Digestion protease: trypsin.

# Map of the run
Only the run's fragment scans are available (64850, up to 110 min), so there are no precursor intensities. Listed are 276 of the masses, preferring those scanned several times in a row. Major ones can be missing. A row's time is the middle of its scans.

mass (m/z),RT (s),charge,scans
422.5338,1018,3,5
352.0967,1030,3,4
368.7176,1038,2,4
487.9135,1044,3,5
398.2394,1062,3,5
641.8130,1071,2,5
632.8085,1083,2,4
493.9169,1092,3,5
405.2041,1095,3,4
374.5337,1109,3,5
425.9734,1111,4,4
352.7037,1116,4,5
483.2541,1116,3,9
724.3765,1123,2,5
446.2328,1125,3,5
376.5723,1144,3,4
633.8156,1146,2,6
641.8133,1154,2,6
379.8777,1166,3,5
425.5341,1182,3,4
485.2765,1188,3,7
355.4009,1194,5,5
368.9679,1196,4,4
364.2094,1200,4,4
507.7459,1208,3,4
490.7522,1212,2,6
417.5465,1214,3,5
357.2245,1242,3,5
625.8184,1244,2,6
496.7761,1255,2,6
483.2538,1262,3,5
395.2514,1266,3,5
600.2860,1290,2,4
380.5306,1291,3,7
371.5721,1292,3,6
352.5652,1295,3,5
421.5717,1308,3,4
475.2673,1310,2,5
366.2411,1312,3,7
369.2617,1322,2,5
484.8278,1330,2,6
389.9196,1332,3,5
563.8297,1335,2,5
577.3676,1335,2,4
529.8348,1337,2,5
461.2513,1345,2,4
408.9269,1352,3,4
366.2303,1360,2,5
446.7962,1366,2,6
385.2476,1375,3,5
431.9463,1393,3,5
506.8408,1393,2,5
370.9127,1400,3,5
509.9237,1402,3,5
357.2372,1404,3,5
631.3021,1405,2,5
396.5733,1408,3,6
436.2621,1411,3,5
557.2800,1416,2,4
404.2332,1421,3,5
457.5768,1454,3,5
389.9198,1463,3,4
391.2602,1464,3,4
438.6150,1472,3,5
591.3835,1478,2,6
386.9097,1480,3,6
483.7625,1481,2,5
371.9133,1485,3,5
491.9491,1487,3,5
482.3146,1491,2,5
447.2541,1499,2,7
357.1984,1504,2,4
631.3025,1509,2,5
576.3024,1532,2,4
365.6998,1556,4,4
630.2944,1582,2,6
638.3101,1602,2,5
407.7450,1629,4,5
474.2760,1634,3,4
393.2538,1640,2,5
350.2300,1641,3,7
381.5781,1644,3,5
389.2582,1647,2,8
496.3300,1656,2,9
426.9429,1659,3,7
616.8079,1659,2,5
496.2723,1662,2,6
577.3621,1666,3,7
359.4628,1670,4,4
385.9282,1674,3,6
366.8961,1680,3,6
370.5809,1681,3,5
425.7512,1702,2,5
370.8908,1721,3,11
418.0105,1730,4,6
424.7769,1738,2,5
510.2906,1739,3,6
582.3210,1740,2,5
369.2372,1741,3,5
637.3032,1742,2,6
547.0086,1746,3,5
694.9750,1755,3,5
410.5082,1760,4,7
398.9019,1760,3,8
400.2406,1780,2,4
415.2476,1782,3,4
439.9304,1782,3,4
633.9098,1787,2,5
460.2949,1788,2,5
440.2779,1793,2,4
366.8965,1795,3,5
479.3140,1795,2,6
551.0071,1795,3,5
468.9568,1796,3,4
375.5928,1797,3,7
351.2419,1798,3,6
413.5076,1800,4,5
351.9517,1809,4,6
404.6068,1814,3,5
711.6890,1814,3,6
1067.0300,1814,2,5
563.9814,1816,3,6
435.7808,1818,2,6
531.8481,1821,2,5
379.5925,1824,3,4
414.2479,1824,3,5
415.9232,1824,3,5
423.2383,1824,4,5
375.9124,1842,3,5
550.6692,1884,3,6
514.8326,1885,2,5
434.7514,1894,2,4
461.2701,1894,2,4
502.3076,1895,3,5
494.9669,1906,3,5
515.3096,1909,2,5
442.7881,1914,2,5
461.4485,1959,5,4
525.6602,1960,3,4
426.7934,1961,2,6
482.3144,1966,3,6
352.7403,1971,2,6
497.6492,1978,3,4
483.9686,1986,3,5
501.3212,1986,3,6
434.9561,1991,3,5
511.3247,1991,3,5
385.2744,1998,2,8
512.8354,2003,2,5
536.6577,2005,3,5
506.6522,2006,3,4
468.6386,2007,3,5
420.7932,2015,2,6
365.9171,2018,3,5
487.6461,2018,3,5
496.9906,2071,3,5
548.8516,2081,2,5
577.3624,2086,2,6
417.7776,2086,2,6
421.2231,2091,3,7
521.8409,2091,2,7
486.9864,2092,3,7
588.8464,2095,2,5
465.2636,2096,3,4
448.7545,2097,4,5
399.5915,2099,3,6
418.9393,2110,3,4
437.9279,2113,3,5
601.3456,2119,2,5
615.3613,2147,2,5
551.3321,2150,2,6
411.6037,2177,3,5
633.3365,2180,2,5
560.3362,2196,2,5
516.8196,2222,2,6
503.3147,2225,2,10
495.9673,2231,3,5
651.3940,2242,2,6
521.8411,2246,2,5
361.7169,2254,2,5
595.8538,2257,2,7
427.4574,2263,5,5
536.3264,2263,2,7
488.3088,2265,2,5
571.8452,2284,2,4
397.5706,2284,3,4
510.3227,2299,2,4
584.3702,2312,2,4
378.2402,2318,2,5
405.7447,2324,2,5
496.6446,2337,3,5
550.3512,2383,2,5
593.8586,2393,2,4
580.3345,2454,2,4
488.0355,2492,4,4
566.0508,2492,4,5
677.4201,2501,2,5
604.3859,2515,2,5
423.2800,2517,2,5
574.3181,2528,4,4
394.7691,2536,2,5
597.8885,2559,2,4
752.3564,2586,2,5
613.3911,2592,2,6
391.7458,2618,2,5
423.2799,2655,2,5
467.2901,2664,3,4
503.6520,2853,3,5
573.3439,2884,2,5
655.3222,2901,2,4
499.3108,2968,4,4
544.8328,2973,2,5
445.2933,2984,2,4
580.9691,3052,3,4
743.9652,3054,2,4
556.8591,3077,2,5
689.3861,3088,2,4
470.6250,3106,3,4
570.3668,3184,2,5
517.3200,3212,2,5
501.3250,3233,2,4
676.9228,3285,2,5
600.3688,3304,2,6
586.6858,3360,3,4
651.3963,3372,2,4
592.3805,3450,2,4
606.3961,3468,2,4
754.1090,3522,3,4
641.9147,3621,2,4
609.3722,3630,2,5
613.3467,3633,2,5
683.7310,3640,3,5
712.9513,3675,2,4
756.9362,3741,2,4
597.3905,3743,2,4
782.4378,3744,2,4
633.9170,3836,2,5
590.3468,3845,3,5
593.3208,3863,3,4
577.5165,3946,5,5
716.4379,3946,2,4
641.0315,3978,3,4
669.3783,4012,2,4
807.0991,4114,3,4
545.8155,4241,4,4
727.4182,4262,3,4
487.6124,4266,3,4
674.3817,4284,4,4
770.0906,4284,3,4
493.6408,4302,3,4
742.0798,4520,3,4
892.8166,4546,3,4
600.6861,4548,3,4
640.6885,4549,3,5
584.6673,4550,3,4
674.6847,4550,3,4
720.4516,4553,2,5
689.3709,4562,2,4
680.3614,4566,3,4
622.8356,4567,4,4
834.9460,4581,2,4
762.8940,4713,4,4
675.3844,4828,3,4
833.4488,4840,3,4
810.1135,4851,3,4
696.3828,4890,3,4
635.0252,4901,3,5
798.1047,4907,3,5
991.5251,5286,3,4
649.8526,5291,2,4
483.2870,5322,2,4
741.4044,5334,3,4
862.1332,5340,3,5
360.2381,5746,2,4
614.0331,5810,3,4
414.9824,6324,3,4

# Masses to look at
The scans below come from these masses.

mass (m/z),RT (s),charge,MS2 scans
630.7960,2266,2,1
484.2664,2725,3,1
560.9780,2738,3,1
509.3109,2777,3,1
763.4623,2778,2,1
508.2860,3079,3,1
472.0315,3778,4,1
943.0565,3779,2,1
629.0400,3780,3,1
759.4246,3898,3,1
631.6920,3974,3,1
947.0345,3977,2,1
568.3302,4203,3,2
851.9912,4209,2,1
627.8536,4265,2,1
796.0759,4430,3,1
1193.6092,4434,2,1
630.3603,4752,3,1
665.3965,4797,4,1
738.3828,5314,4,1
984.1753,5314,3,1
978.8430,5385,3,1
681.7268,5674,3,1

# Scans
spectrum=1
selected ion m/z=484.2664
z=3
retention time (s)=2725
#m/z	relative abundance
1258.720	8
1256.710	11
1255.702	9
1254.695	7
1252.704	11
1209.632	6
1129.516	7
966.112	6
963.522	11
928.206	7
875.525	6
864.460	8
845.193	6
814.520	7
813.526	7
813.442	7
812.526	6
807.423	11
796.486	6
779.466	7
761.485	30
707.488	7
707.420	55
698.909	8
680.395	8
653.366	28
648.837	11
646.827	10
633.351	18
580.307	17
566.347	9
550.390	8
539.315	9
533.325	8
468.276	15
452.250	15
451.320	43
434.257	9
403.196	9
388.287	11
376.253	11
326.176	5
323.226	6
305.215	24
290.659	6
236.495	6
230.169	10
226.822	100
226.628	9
First choice: (+304.21)-M(+15.99)QAFSDK(+304.21)
Assignment confidence: 0.90
What each peak is: y1 = 451.320, y2 = 566.347, b1 = 452.250, b2 = 580.307, cleaved tag = 305.215

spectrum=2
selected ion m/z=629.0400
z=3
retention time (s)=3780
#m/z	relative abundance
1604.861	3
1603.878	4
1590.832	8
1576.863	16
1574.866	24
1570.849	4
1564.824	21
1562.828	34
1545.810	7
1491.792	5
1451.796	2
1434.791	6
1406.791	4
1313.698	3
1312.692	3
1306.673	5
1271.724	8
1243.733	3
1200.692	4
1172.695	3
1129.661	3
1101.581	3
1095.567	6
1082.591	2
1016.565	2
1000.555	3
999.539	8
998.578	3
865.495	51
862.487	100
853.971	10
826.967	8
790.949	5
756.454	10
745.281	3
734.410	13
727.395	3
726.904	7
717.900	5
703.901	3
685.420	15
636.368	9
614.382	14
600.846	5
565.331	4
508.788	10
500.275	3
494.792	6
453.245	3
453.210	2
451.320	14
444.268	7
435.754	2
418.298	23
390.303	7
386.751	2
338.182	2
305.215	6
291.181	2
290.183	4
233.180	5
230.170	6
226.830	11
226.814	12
First choice: (+304.21)-LPTRDELAAYK(+304.21)
Assignment confidence: 0.99
What each peak is: y1 = 451.320, y2 = 614.382, y3 = 685.420, y4 = 756.454, y6 = 998.578, y10++ = 734.410, b1 = 418.298, b4++ = 386.751, b5++ = 444.268, b6 = 1016.565, b6++ = 508.788, b7 = 1129.661, b7++ = 565.331, b8 = 1200.692, b8++ = 600.846, b9 = 1271.724, b9++ = 636.368, b10 = 1434.791, b10++ = 717.900, b5-NH3++ = 435.754, b6-NH3 = 999.539, b6-NH3++ = 500.275, a1 = 390.303, a8 = 1172.695, a9 = 1243.733, a10 = 1406.791, cleaved tag = 305.215

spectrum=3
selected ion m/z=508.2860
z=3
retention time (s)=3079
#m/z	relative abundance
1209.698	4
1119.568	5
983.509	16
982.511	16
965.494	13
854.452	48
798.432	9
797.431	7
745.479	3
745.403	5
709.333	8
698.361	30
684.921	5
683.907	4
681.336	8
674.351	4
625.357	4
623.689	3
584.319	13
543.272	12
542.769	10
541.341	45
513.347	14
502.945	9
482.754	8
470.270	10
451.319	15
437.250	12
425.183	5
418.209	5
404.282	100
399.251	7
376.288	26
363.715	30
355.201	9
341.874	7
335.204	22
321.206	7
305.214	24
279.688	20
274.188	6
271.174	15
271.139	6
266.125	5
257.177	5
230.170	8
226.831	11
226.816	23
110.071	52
First choice: (+304.21)-VHQGVNFYVR
Assignment confidence: 0.99
What each peak is: y2 = 274.188, y3 = 437.250, y4 = 584.319, y5 = 698.361, y6 = 797.431, y7 = 854.452, y8 = 982.511, y9 = 1119.568, b1 = 404.282, b2 = 541.341, b2++ = 271.174, b3++ = 335.204, b4++ = 363.715, b6++ = 470.270, y5-NH3 = 681.336, b4-NH3++ = 355.201, a1 = 376.288, a2 = 513.347, internal HQ = 266.125, internal GVN = 271.139, internal GVNF = 418.209, internal NFY = 425.183, imm. H = 110.071, cleaved tag = 305.214, y8 13C = 983.509

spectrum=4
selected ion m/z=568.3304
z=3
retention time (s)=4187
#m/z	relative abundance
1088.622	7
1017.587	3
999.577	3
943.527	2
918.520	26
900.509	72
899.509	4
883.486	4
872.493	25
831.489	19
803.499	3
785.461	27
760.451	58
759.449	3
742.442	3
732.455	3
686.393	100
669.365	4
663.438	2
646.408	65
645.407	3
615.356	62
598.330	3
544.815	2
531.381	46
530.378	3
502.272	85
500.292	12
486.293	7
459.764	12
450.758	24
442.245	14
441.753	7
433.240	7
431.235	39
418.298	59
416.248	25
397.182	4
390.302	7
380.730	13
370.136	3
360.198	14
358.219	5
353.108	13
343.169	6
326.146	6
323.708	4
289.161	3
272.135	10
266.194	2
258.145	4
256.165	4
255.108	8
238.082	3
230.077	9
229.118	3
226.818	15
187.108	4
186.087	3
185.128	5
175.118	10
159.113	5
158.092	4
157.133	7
First choice: (+304.21)-IIDNASVAIAAANR
Assignment confidence: 0.99
What each peak is: y1 = 175.118, y2 = 289.161, y3 = 360.198, y4 = 431.235, y5 = 502.272, y6 = 615.356, y7 = 686.393, y8 = 785.461, y9 = 872.493, y10 = 943.527, b1 = 418.298, b2 = 531.381, b3 = 646.408, b4 = 760.451, b5 = 831.489, b6 = 918.520, b7 = 1017.587, b8 = 1088.622, y1-NH3 = 158.092, y2-NH3 = 272.135, y3-NH3 = 343.169, y6-NH3 = 598.330, y7-NH3 = 669.365, b4-H2O = 742.442, b6-H2O = 900.509, b7-H2O = 999.577, a1 = 390.302, a4 = 732.455, a5 = 803.499, internal AI-CO = 157.133, internal SV-CO = 159.113, internal AI = 185.128, internal NA = 186.087, internal SV = 187.108, internal ID = 229.118, internal DN = 230.077, internal AIA = 256.165, internal ASV = 258.145

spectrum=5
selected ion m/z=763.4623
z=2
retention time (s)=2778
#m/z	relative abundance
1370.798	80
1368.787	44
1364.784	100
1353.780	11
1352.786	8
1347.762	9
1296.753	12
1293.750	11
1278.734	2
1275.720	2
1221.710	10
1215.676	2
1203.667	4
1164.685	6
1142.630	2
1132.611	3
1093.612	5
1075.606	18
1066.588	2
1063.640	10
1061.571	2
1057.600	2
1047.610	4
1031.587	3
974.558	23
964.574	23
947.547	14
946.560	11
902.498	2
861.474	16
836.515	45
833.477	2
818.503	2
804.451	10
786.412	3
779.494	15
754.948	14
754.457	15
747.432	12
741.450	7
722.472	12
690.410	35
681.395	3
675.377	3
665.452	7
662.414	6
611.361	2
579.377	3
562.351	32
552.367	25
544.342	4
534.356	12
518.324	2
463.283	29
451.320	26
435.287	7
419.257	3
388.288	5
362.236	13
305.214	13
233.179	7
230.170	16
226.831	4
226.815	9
First choice: (+304.21)-GTVQGGGLTK(+304.21)
Assignment confidence: 0.99
What each peak is: y1 = 451.320, y2 = 552.367, y3 = 665.452, y4 = 722.472, y5 = 779.494, y6 = 836.515, y7 = 964.574, y8 = 1063.640, y9 = 1164.685, b1 = 362.236, b2 = 463.283, b3 = 562.351, b4 = 690.410, b5 = 747.432, b6 = 804.451, b7 = 861.474, b8 = 974.558, b9 = 1075.606, y6-H2O = 818.503, y7-H2O = 946.560, y7-NH3 = 947.547, b3-H2O = 544.342, b9-H2O = 1057.600, a2 = 435.287, a3 = 534.356, a4 = 662.414, a7 = 833.477, a9 = 1047.610, parent-H2O++ = 754.457, parent-NH3++ = 754.948, cleaved tag = 305.214

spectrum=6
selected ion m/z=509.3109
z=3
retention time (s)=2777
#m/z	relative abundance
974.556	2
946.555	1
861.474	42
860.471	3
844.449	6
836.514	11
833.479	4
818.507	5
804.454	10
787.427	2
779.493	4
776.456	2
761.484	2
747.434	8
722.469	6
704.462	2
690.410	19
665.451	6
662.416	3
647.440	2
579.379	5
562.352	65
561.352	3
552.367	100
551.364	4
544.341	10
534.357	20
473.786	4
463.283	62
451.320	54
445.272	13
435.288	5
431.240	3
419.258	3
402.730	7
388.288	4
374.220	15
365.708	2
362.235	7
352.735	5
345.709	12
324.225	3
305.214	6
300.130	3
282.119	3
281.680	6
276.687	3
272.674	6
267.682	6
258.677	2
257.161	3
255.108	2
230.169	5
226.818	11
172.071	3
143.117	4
The same neutral mass as scan 5, at another charge and at about the same time. Shared peaks include scan 5's b7, b8, y1, y2, y3, y4, y5 and y6.
First choice: (+304.21)-GTVQGGGLTK(+304.21)
Assignment confidence: 0.99
What each peak is: y1 = 451.320, y2 = 552.367, y2++ = 276.687, y3 = 665.451, y4 = 722.469, y5 = 779.493, y6 = 836.514, b1 = 362.235, b2 = 463.283, b3 = 562.352, b4 = 690.410, b5 = 747.434, b6 = 804.454, b7 = 861.474, b8 = 974.556, y2-H2O++ = 267.682, y3-H2O = 647.440, y3-H2O++ = 324.225, y4-H2O = 704.462, y4-H2O++ = 352.735, y5-H2O = 761.484, y6-H2O = 818.507, y7-H2O = 946.555, y7-H2O++ = 473.786, b2-H2O = 445.272, b3-H2O = 544.341, b6-NH3 = 787.427, b7-NH3 = 844.449, a2 = 435.288, a3 = 534.357, a4 = 662.416, a6 = 776.456, a7 = 833.479, internal GGG = 172.071, internal QGGG = 300.130, cleaved tag = 305.214

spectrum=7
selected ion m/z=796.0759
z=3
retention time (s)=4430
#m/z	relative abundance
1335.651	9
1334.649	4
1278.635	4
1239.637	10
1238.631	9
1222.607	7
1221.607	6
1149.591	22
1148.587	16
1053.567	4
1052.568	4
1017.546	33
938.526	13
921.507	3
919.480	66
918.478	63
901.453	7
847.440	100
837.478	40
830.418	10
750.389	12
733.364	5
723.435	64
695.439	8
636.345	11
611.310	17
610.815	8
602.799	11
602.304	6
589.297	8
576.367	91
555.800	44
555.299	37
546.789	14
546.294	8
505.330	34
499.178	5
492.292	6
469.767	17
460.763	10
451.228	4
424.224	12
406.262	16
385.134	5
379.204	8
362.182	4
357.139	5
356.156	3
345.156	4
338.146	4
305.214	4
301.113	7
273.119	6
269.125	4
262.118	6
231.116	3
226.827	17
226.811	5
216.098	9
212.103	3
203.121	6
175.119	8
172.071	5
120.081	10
First choice: (+304.21)-TVAFNTNGEMVAPNGSIGFR
Assignment confidence: 0.99
What each peak is: y1 = 175.119, y3 = 379.204, y4 = 492.292, y6 = 636.345, y7 = 750.389, y8 = 847.440, y8++ = 424.224, y9 = 918.478, y10 = 1017.546, y11 = 1148.587, y13 = 1334.649, b1 = 406.262, b2 = 505.330, b3 = 576.367, b4 = 723.435, b5 = 837.478, b6 = 938.526, b7 = 1052.568, b9 = 1238.631, y3-NH3 = 362.182, y7-NH3 = 733.364, y8-NH3 = 830.418, y9-NH3 = 901.453, y9-NH3++ = 451.228, b6-NH3 = 921.507, b9-NH3 = 1221.607, a4 = 695.439, internal NG = 172.071, internal MV-CO = 203.121, internal PN = 212.103, internal NT = 216.098, internal MV = 231.116, internal FN = 262.118, internal PNG = 269.125, internal TNG = 273.119, internal NGE = 301.113, internal PNGS = 356.156, imm. F = 120.081, cleaved tag = 305.214, y9 13C = 919.480, b7 13C = 1053.567, y11 13C = 1149.591, b9-NH3 13C = 1222.607, b9 13C = 1239.637

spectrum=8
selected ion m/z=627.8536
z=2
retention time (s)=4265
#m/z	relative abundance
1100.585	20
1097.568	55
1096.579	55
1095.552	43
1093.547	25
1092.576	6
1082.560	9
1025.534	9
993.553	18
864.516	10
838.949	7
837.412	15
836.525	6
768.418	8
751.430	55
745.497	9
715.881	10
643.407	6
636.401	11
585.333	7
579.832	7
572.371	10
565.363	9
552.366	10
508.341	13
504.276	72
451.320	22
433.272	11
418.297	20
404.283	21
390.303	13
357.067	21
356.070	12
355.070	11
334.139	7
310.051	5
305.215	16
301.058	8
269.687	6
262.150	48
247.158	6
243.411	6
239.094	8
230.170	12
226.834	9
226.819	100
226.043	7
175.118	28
First choice: (+304.21)-IFADIESR
Assignment confidence: 0.99
What each peak is: y1 = 175.118, y2 = 262.150, y4 = 504.276, y7 = 837.412, b1 = 418.297, b2 = 565.363, b3 = 636.401, b4 = 751.430, b5 = 864.516, b6 = 993.553, a1 = 390.303, internal FAD = 334.139, cleaved tag = 305.215

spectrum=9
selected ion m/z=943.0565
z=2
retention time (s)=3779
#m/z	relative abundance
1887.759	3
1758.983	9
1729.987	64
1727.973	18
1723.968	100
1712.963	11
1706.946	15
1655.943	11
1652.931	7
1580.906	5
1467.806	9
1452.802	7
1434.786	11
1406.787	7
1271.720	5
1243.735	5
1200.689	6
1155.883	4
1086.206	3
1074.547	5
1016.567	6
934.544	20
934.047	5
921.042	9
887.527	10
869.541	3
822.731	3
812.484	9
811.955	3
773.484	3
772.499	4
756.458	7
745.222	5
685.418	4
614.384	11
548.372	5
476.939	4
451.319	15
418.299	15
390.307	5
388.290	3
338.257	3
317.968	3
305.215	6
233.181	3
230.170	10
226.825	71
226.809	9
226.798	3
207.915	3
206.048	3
The same neutral mass as scan 2, at another charge and at about the same time. Recurring here: scan 2's b6, b8, b9, b10, y1, y2, y3 and y4.
First choice: (+304.21)-LPTRDELAAYK(+304.21)
Assignment confidence: 0.99
What each peak is: y1 = 451.319, y2 = 614.384, y3 = 685.418, y4 = 756.458, y5 = 869.541, y10 = 1467.806, b1 = 418.299, b4 = 772.499, b5 = 887.527, b6 = 1016.567, b8 = 1200.689, b9 = 1271.720, b10 = 1434.786, a1 = 390.307, a9 = 1243.735, a10 = 1406.787, parent-H2O++ = 934.047, parent-NH3++ = 934.544, cleaved tag = 305.215

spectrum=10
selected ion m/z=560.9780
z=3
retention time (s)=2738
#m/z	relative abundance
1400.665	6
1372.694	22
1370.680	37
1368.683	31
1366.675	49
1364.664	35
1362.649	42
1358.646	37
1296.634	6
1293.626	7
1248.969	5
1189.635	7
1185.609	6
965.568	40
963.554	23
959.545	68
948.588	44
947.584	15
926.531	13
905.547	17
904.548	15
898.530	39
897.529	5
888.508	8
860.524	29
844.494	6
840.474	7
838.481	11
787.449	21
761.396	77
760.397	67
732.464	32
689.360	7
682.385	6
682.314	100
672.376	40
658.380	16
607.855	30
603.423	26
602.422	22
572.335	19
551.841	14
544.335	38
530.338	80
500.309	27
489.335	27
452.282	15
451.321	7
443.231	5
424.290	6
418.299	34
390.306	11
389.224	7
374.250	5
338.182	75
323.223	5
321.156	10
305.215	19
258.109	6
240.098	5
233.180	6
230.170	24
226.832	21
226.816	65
First choice: (+304.21)-FK(+304.21)DSGAEYR
Assignment confidence: 0.95
What each peak is: y2 = 338.182, y6 = 682.314, b1 = 452.282, b3++ = 500.309, b5++ = 572.335, b6++ = 607.855, b7++ = 672.376, y2-NH3 = 321.156, a1 = 424.290, internal GAE-H2O = 240.098, internal GAE = 258.109, cleaved tag = 305.215

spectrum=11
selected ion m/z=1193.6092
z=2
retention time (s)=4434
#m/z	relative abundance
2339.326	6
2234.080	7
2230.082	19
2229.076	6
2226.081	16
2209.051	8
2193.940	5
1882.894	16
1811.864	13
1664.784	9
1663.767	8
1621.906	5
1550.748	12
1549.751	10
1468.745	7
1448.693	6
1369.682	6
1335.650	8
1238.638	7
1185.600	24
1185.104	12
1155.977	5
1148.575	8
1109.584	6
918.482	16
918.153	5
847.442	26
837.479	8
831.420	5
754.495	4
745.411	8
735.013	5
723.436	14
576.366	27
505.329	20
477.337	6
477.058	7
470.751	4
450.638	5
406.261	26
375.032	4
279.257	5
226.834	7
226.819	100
The same neutral mass as scan 7, at another charge and at about the same time. Recurring here: that scan's b2, b3, b4, b5, b9, y8, y9 and y11.
First choice: (+304.21)-TVAFNTNGEMVAPNGSIGFR
Assignment confidence: 0.99
What each peak is: y8 = 847.442, y9 = 918.482, y11 = 1148.575, y14 = 1448.693, y15 = 1549.751, y16 = 1663.767, b1 = 406.261, b2 = 505.329, b3 = 576.366, b4 = 723.436, b5 = 837.479, b8 = 1109.584, b9 = 1238.638, b10 = 1369.682, b11 = 1468.745, a2 = 477.337, parent-NH3++ = 1185.104, parent-NH3++ 13C = 1185.600, y15 13C = 1550.748, y16 13C = 1664.784

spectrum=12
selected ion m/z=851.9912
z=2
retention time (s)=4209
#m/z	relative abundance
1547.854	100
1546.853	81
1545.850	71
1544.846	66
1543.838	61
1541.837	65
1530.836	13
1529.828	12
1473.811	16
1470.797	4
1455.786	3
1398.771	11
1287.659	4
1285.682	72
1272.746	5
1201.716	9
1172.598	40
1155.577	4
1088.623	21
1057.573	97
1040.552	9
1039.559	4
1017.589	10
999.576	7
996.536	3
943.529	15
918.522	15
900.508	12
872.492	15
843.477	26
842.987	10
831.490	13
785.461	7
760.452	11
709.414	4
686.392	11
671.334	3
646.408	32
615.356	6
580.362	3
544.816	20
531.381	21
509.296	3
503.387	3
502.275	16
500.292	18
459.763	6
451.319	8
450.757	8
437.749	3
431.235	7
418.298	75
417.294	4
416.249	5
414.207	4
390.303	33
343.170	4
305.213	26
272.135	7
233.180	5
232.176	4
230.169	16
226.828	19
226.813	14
Same neutral mass as scan 4, in a different charge state and at about the same time. The peaks in common include that scan's b8, y4, y5, y6, y7, y8, y9 and y10.
First choice: (+304.21)-IIDNASVAIAAANR
Assignment confidence: 0.99
What each peak is: y4 = 431.235, y5 = 502.275, y6 = 615.356, y7 = 686.392, y8 = 785.461, y9 = 872.492, y10 = 943.529, y11 = 1057.573, y12 = 1172.598, y13 = 1285.682, b1 = 418.298, b2 = 531.381, b3 = 646.408, b4 = 760.452, b5 = 831.490, b6 = 918.522, b7 = 1017.589, b8 = 1088.623, b9 = 1201.716, b10 = 1272.746, y2-NH3 = 272.135, y3-NH3 = 343.170, y4-NH3 = 414.207, y11-H2O = 1039.559, y11-NH3 = 1040.552, y12-NH3 = 1155.577, b6-H2O = 900.508, b7-H2O = 999.576, a1 = 390.303, a2 = 503.387, parent-H2O++ = 842.987, parent-NH3++ = 843.477, cleaved tag = 305.213

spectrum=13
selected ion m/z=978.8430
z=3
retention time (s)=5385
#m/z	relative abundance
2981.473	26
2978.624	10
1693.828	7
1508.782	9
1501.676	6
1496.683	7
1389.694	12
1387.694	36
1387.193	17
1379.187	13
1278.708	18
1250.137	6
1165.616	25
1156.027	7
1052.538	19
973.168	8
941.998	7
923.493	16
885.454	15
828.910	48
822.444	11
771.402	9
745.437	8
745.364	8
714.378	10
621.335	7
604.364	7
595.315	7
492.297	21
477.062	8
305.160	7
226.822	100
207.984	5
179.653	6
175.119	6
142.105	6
First choice: (+304.21)-MK(+304.21)DEEWNDIIETNLSSVFR
Assignment confidence: 0.99
What each peak is: y1 = 175.119, y5 = 595.315, y7 = 822.444, y8 = 923.493, y9 = 1052.538, y10 = 1165.616, y11 = 1278.708, y14 = 1693.828, y18++ = 1250.137, b3++ = 492.297, b5++ = 621.335, b6++ = 714.378, b7++ = 771.402, b8++ = 828.910, b9++ = 885.454, b10++ = 941.998, y2-NH3 = 305.160, parent-NH3+++ = 973.168

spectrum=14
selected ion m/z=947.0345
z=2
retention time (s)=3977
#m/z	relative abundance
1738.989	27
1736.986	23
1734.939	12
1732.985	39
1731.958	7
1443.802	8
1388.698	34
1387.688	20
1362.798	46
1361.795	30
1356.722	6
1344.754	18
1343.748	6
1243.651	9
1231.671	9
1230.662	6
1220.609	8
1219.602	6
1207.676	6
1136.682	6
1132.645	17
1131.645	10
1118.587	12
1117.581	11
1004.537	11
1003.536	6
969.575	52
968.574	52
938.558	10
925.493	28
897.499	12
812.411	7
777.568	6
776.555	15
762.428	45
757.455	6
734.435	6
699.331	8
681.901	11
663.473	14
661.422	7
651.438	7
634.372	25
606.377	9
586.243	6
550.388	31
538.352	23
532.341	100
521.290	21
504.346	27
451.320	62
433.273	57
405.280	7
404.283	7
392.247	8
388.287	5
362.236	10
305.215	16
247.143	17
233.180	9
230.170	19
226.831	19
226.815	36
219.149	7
First choice: (+304.21)-SEIQYPGYLSK(+304.21)
Assignment confidence: 0.99
What each peak is: y1 = 451.320, y2 = 538.352, y3 = 651.438, y6 = 968.574, y7 = 1131.645, b1 = 392.247, b2 = 521.290, b3 = 634.372, b4 = 762.428, b5 = 925.493, b6-H2O = 1004.537, a3 = 606.377, a4 = 734.435, a5 = 897.499, cleaved tag = 305.215, y6 13C = 969.575

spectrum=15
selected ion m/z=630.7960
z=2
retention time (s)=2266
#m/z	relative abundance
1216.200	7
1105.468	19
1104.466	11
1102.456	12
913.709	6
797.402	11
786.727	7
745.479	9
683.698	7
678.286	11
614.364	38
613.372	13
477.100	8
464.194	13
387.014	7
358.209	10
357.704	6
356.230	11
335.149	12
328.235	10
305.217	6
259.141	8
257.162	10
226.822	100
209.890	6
First choice: (+304.21)-YDVDEC(+57.02)R
Assignment confidence: 0.90
What each peak is: y2 = 335.149, y3 = 464.194, y5 = 678.286, b4 = 797.402, cleaved tag = 305.217

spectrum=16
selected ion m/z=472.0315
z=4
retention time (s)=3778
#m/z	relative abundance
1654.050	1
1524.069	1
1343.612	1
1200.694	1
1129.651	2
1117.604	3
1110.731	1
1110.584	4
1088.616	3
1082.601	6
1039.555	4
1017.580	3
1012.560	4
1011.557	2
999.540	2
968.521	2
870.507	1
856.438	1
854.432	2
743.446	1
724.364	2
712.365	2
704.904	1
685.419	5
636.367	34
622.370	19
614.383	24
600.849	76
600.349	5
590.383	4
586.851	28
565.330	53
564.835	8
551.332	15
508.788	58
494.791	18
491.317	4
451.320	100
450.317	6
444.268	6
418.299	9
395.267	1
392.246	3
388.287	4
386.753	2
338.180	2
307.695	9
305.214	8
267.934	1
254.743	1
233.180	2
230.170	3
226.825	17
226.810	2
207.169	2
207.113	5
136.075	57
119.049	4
Same neutral mass as scan 2, in a different charge state and at about the same time. Recurring here: that scan's b7, b7++, b8, b8++, b9++, y1, y2 and y3.
First choice: (+304.21)-LPTRDELAAYK(+304.21)
Assignment confidence: 0.99
What each peak is: y1 = 451.320, y2 = 614.383, y2++ = 307.695, y3 = 685.419, b1 = 418.299, b4++ = 386.753, b5++ = 444.268, b6++ = 508.788, b7 = 1129.651, b7++ = 565.330, b8 = 1200.694, b8++ = 600.849, b9++ = 636.367, b5-NH3 = 870.507, b6-NH3 = 999.540, internal PTRDEL = 712.365, imm. Y = 136.075, cleaved tag = 305.214

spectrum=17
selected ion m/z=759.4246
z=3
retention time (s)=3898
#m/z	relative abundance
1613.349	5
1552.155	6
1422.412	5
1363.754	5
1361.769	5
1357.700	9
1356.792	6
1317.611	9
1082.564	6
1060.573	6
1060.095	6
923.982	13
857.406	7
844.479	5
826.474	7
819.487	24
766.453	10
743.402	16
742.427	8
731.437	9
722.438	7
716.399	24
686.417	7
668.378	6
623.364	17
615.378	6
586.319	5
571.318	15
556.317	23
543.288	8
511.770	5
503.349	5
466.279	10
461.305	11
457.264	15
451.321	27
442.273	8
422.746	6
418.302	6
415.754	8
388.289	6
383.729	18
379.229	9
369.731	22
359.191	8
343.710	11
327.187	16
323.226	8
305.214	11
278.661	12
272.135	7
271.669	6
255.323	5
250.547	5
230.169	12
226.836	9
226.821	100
First choice: (+304.21)-HNPLFLDSTQPVGDK(+304.21)
Assignment confidence: 0.99
What each peak is: y1 = 451.321, y3 = 623.364, y4 = 722.438, y5 = 819.487, y10 = 1363.754, b1 = 442.273, b2 = 556.317, b2++ = 278.661, b3++ = 327.187, b4 = 766.453, b4++ = 383.729, b5++ = 457.264, b7++ = 571.318, internal PLFLD = 586.319, cleaved tag = 305.214

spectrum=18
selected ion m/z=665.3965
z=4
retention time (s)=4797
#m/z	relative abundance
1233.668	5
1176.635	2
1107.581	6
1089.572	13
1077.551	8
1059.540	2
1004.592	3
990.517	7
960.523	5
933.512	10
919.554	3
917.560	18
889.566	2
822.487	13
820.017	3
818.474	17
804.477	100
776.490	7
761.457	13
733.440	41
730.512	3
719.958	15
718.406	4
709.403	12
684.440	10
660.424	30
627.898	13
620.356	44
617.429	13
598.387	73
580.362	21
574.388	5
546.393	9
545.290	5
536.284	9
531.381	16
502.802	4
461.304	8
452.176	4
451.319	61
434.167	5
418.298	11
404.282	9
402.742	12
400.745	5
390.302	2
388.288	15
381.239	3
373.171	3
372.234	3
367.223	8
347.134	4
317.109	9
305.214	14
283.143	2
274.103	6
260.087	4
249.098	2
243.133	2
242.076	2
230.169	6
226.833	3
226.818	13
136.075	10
First choice: (+304.21)-IIETGDSSLALK(+304.21)LEEK(+304.21)
Assignment confidence: 0.99
What each peak is: y1 = 451.319, y2 = 580.362, y3 = 709.403, y4 = 822.487, y5++ = 627.898, y6++ = 684.440, y7++ = 719.958, y9++ = 820.017, b1 = 418.298, b2 = 531.381, b3 = 660.424, b6 = 933.512, b8 = 1107.581, y4-H2O = 804.477, y4-H2O++ = 402.742, b8-H2O = 1089.572, a1 = 390.302, internal GDS-H2O = 242.076, internal IE = 243.133, internal GDS = 260.087, internal TGD = 274.103, internal LK(+304.21) = 546.393, internal ALK(+304.21) = 617.429, internal LALK(+304.21) = 730.512, cleaved tag = 305.214
Probably co-isolated: (+304.21)-VTDLAISGDGYFK(+304.21) (3+, m/z 665.37): y2 = 598.387, b3 = 620.356, b4 = 733.440, y4 = 818.474, b6 = 917.560, y6 = 990.517, b7 = 1004.592, y7 = 1077.551, b9 = 1176.635, b10 = 1233.668

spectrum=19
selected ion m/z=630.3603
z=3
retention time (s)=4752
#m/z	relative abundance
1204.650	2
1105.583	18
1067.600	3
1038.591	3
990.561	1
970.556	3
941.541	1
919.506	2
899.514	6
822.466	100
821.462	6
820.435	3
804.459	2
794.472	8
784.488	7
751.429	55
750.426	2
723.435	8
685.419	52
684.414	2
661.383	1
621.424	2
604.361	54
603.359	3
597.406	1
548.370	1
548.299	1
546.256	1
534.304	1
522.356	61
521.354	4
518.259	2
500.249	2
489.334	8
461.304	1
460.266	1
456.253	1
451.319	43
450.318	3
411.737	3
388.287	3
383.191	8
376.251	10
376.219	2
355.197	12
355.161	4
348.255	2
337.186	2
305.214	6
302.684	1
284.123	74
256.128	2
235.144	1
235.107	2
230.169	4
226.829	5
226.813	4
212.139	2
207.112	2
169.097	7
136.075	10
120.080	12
First choice: (+304.21)-ALDFAPADVYAK(+304.21)
Assignment confidence: 0.99
What each peak is: y1 = 451.319, y2 = 522.356, y3 = 685.419, y4 = 784.488, y5 = 899.514, y6 = 970.556, y7 = 1067.600, y7++ = 534.304, b1 = 376.251, b2 = 489.334, b3 = 604.361, b4 = 751.429, b5 = 822.466, b7 = 990.561, b8 = 1105.583, b9 = 1204.650, b5-H2O = 804.459, a1 = 348.255, a4 = 723.435, a5 = 794.472, internal AP = 169.097, internal YA-CO = 207.112, internal YA = 235.107, internal PAD = 284.123, internal APAD = 355.161, internal PADV = 383.191, internal PADVY = 546.256, imm. F = 120.080, imm. Y = 136.075, cleaved tag = 305.214

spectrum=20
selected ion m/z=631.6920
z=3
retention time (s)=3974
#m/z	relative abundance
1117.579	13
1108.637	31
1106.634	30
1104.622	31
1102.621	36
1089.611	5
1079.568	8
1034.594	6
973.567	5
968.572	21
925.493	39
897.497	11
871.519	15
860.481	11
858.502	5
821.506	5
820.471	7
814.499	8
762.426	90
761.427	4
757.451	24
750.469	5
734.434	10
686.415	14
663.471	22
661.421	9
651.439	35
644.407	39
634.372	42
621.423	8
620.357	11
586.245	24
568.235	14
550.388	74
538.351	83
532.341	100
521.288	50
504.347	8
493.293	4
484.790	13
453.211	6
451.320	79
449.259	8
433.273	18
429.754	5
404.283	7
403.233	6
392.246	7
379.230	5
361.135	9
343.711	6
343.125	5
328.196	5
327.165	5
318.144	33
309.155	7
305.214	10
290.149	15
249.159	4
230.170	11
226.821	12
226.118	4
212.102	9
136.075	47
The same neutral mass as scan 14, in a different charge state and at about the same time. The peaks in common include that scan's b2, b3, b4, b5, y1, y2, y3 and y6.
First choice: (+304.21)-SEIQYPGYLSK(+304.21)
Assignment confidence: 0.99
What each peak is: y1 = 451.320, y2 = 538.351, y3 = 651.439, y4 = 814.499, y5 = 871.519, y6 = 968.572, y6++ = 484.790, b1 = 392.246, b2 = 521.288, b3 = 634.372, b4 = 762.426, b5 = 925.493, b7 = 1079.568, a2 = 493.293, a4 = 734.434, a5 = 897.497, internal YPG = 318.144, imm. Y = 136.075, cleaved tag = 305.214
Probably co-isolated: (+304.21)-VGTVTPNVAEAVK(+304.21) (3+, m/z 631.71): y2 = 550.388, y3 = 621.423, b4 = 661.421, y4 = 750.469, y5 = 821.506, b7 = 973.567

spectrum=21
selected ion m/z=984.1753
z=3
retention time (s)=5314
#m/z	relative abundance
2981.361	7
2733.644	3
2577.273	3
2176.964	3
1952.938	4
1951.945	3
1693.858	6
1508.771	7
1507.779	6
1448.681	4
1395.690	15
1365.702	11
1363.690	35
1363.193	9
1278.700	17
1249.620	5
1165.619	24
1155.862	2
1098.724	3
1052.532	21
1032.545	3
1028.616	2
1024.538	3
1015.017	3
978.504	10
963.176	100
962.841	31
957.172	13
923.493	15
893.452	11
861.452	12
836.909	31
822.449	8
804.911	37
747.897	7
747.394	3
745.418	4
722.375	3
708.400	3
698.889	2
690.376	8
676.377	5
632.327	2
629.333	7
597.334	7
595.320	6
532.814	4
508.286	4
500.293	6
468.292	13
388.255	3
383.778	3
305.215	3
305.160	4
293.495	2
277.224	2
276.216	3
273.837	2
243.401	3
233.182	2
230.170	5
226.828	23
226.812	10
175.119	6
Relative to scan 13, this peptide measures about 16.00 Da heavier. Shared peaks include that scan's y1, y5, y7, y8, y9, y10, y11 and y14. Moved by the same mass, divided by the ion's charge: that scan's b3++ to 500.293, b5++ to 629.333, b6++ to 722.375, b8++ to 836.909, b9++ to 893.452.
First choice: (+304.21)-M(+15.99)K(+304.21)DEEWNDIIETNLSSVFR
Assignment confidence: 0.99
What each peak is: y1 = 175.119, y4 = 508.286, y5 = 595.320, y6 = 708.400, y7 = 822.449, y8 = 923.493, y9 = 1052.532, y10 = 1165.619, y11 = 1278.700, y13 = 1507.779, y14 = 1693.858, y16 = 1951.945, b3++ = 500.293, b5++ = 629.333, b6++ = 722.375, b8++ = 836.909, b9++ = 893.452, y2-NH3 = 305.160, parent-CH4SO+++ = 962.841, parent-NH3+++ = 978.504, cleaved tag = 305.215, parent-CH4SO+++ 13C = 963.176, y13 13C = 1508.771, y16 13C = 1952.938

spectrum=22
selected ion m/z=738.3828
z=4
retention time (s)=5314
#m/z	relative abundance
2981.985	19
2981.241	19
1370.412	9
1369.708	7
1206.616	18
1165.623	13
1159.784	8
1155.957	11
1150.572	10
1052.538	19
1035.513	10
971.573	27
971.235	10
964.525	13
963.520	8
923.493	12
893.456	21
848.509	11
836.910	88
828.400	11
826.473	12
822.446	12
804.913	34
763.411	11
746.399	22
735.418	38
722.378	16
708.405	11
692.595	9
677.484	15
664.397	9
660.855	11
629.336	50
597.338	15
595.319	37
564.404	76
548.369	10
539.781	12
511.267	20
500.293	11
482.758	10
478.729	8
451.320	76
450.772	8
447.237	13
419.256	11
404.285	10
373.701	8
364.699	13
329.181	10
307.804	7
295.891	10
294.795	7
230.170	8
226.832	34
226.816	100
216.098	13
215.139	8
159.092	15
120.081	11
The same neutral mass as scan 21, at another charge and at about the same time. Shared peaks include scan 21's b8++, b9++, y5, y6, y7, y8, y9 and y10.
First choice: (+304.21)-M(+15.99)K(+304.21)DEEWNDIIETNLSSVFR
Assignment confidence: 0.99
What each peak is: y5 = 595.319, y6 = 708.405, y7 = 822.446, y8 = 923.493, y9 = 1052.538, y10 = 1165.623, b3++ = 500.293, b5++ = 629.336, b6++ = 722.378, b8++ = 836.910, b9++ = 893.456, y9-NH3 = 1035.513, b8-NH3++ = 828.400, internal TNL = 329.181, imm. F = 120.081, imm. W = 159.092

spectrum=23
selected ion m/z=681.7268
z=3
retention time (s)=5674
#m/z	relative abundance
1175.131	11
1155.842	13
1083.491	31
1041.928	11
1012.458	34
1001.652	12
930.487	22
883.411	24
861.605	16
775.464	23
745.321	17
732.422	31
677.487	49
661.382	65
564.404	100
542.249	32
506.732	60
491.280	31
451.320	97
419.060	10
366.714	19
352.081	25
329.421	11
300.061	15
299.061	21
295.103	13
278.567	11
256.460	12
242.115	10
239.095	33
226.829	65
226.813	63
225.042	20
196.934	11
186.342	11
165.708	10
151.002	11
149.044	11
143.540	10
First choice: (+304.21)-GEGIAC(+47.98)EAVALLIK(+304.21)
Assignment confidence: 0.90
What each peak is: y1 = 451.320, y2 = 564.404, y3 = 677.487, y5 = 861.605, b2 = 491.280, b4 = 661.382, b5 = 732.422, b6 = 883.411, b7 = 1012.458, b8 = 1083.491, internal AC(+47.98)E = 352.081

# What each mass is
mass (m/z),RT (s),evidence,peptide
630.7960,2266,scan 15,(+304.21)-YDVDEC(+57.02)R
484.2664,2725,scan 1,(+304.21)-M(+15.99)QAFSDK(+304.21)
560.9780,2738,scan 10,(+304.21)-FK(+304.21)DSGAEYR
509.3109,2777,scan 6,(+304.21)-GTVQGGGLTK(+304.21)
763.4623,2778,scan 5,(+304.21)-GTVQGGGLTK(+304.21)
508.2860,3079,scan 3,(+304.21)-VHQGVNFYVR
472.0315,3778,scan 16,(+304.21)-LPTRDELAAYK(+304.21)
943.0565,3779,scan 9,(+304.21)-LPTRDELAAYK(+304.21)
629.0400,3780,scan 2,(+304.21)-LPTRDELAAYK(+304.21)
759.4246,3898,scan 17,(+304.21)-HNPLFLDSTQPVGDK(+304.21)
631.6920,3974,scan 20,(+304.21)-SEIQYPGYLSK(+304.21)
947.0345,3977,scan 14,(+304.21)-SEIQYPGYLSK(+304.21)
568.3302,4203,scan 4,(+304.21)-IIDNASVAIAAANR
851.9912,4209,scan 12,(+304.21)-IIDNASVAIAAANR
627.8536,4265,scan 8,(+304.21)-IFADIESR
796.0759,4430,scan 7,(+304.21)-TVAFNTNGEMVAPNGSIGFR
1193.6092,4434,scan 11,(+304.21)-TVAFNTNGEMVAPNGSIGFR
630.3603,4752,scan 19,(+304.21)-ALDFAPADVYAK(+304.21)
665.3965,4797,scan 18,(+304.21)-IIETGDSSLALK(+304.21)LEEK(+304.21)
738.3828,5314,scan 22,(+304.21)-M(+15.99)K(+304.21)DEEWNDIIETNLSSVFR
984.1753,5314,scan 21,(+304.21)-M(+15.99)K(+304.21)DEEWNDIIETNLSSVFR
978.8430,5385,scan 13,(+304.21)-MK(+304.21)DEEWNDIIETNLSSVFR
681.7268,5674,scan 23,(+304.21)-GEGIAC(+47.98)EAVALLIK(+304.21)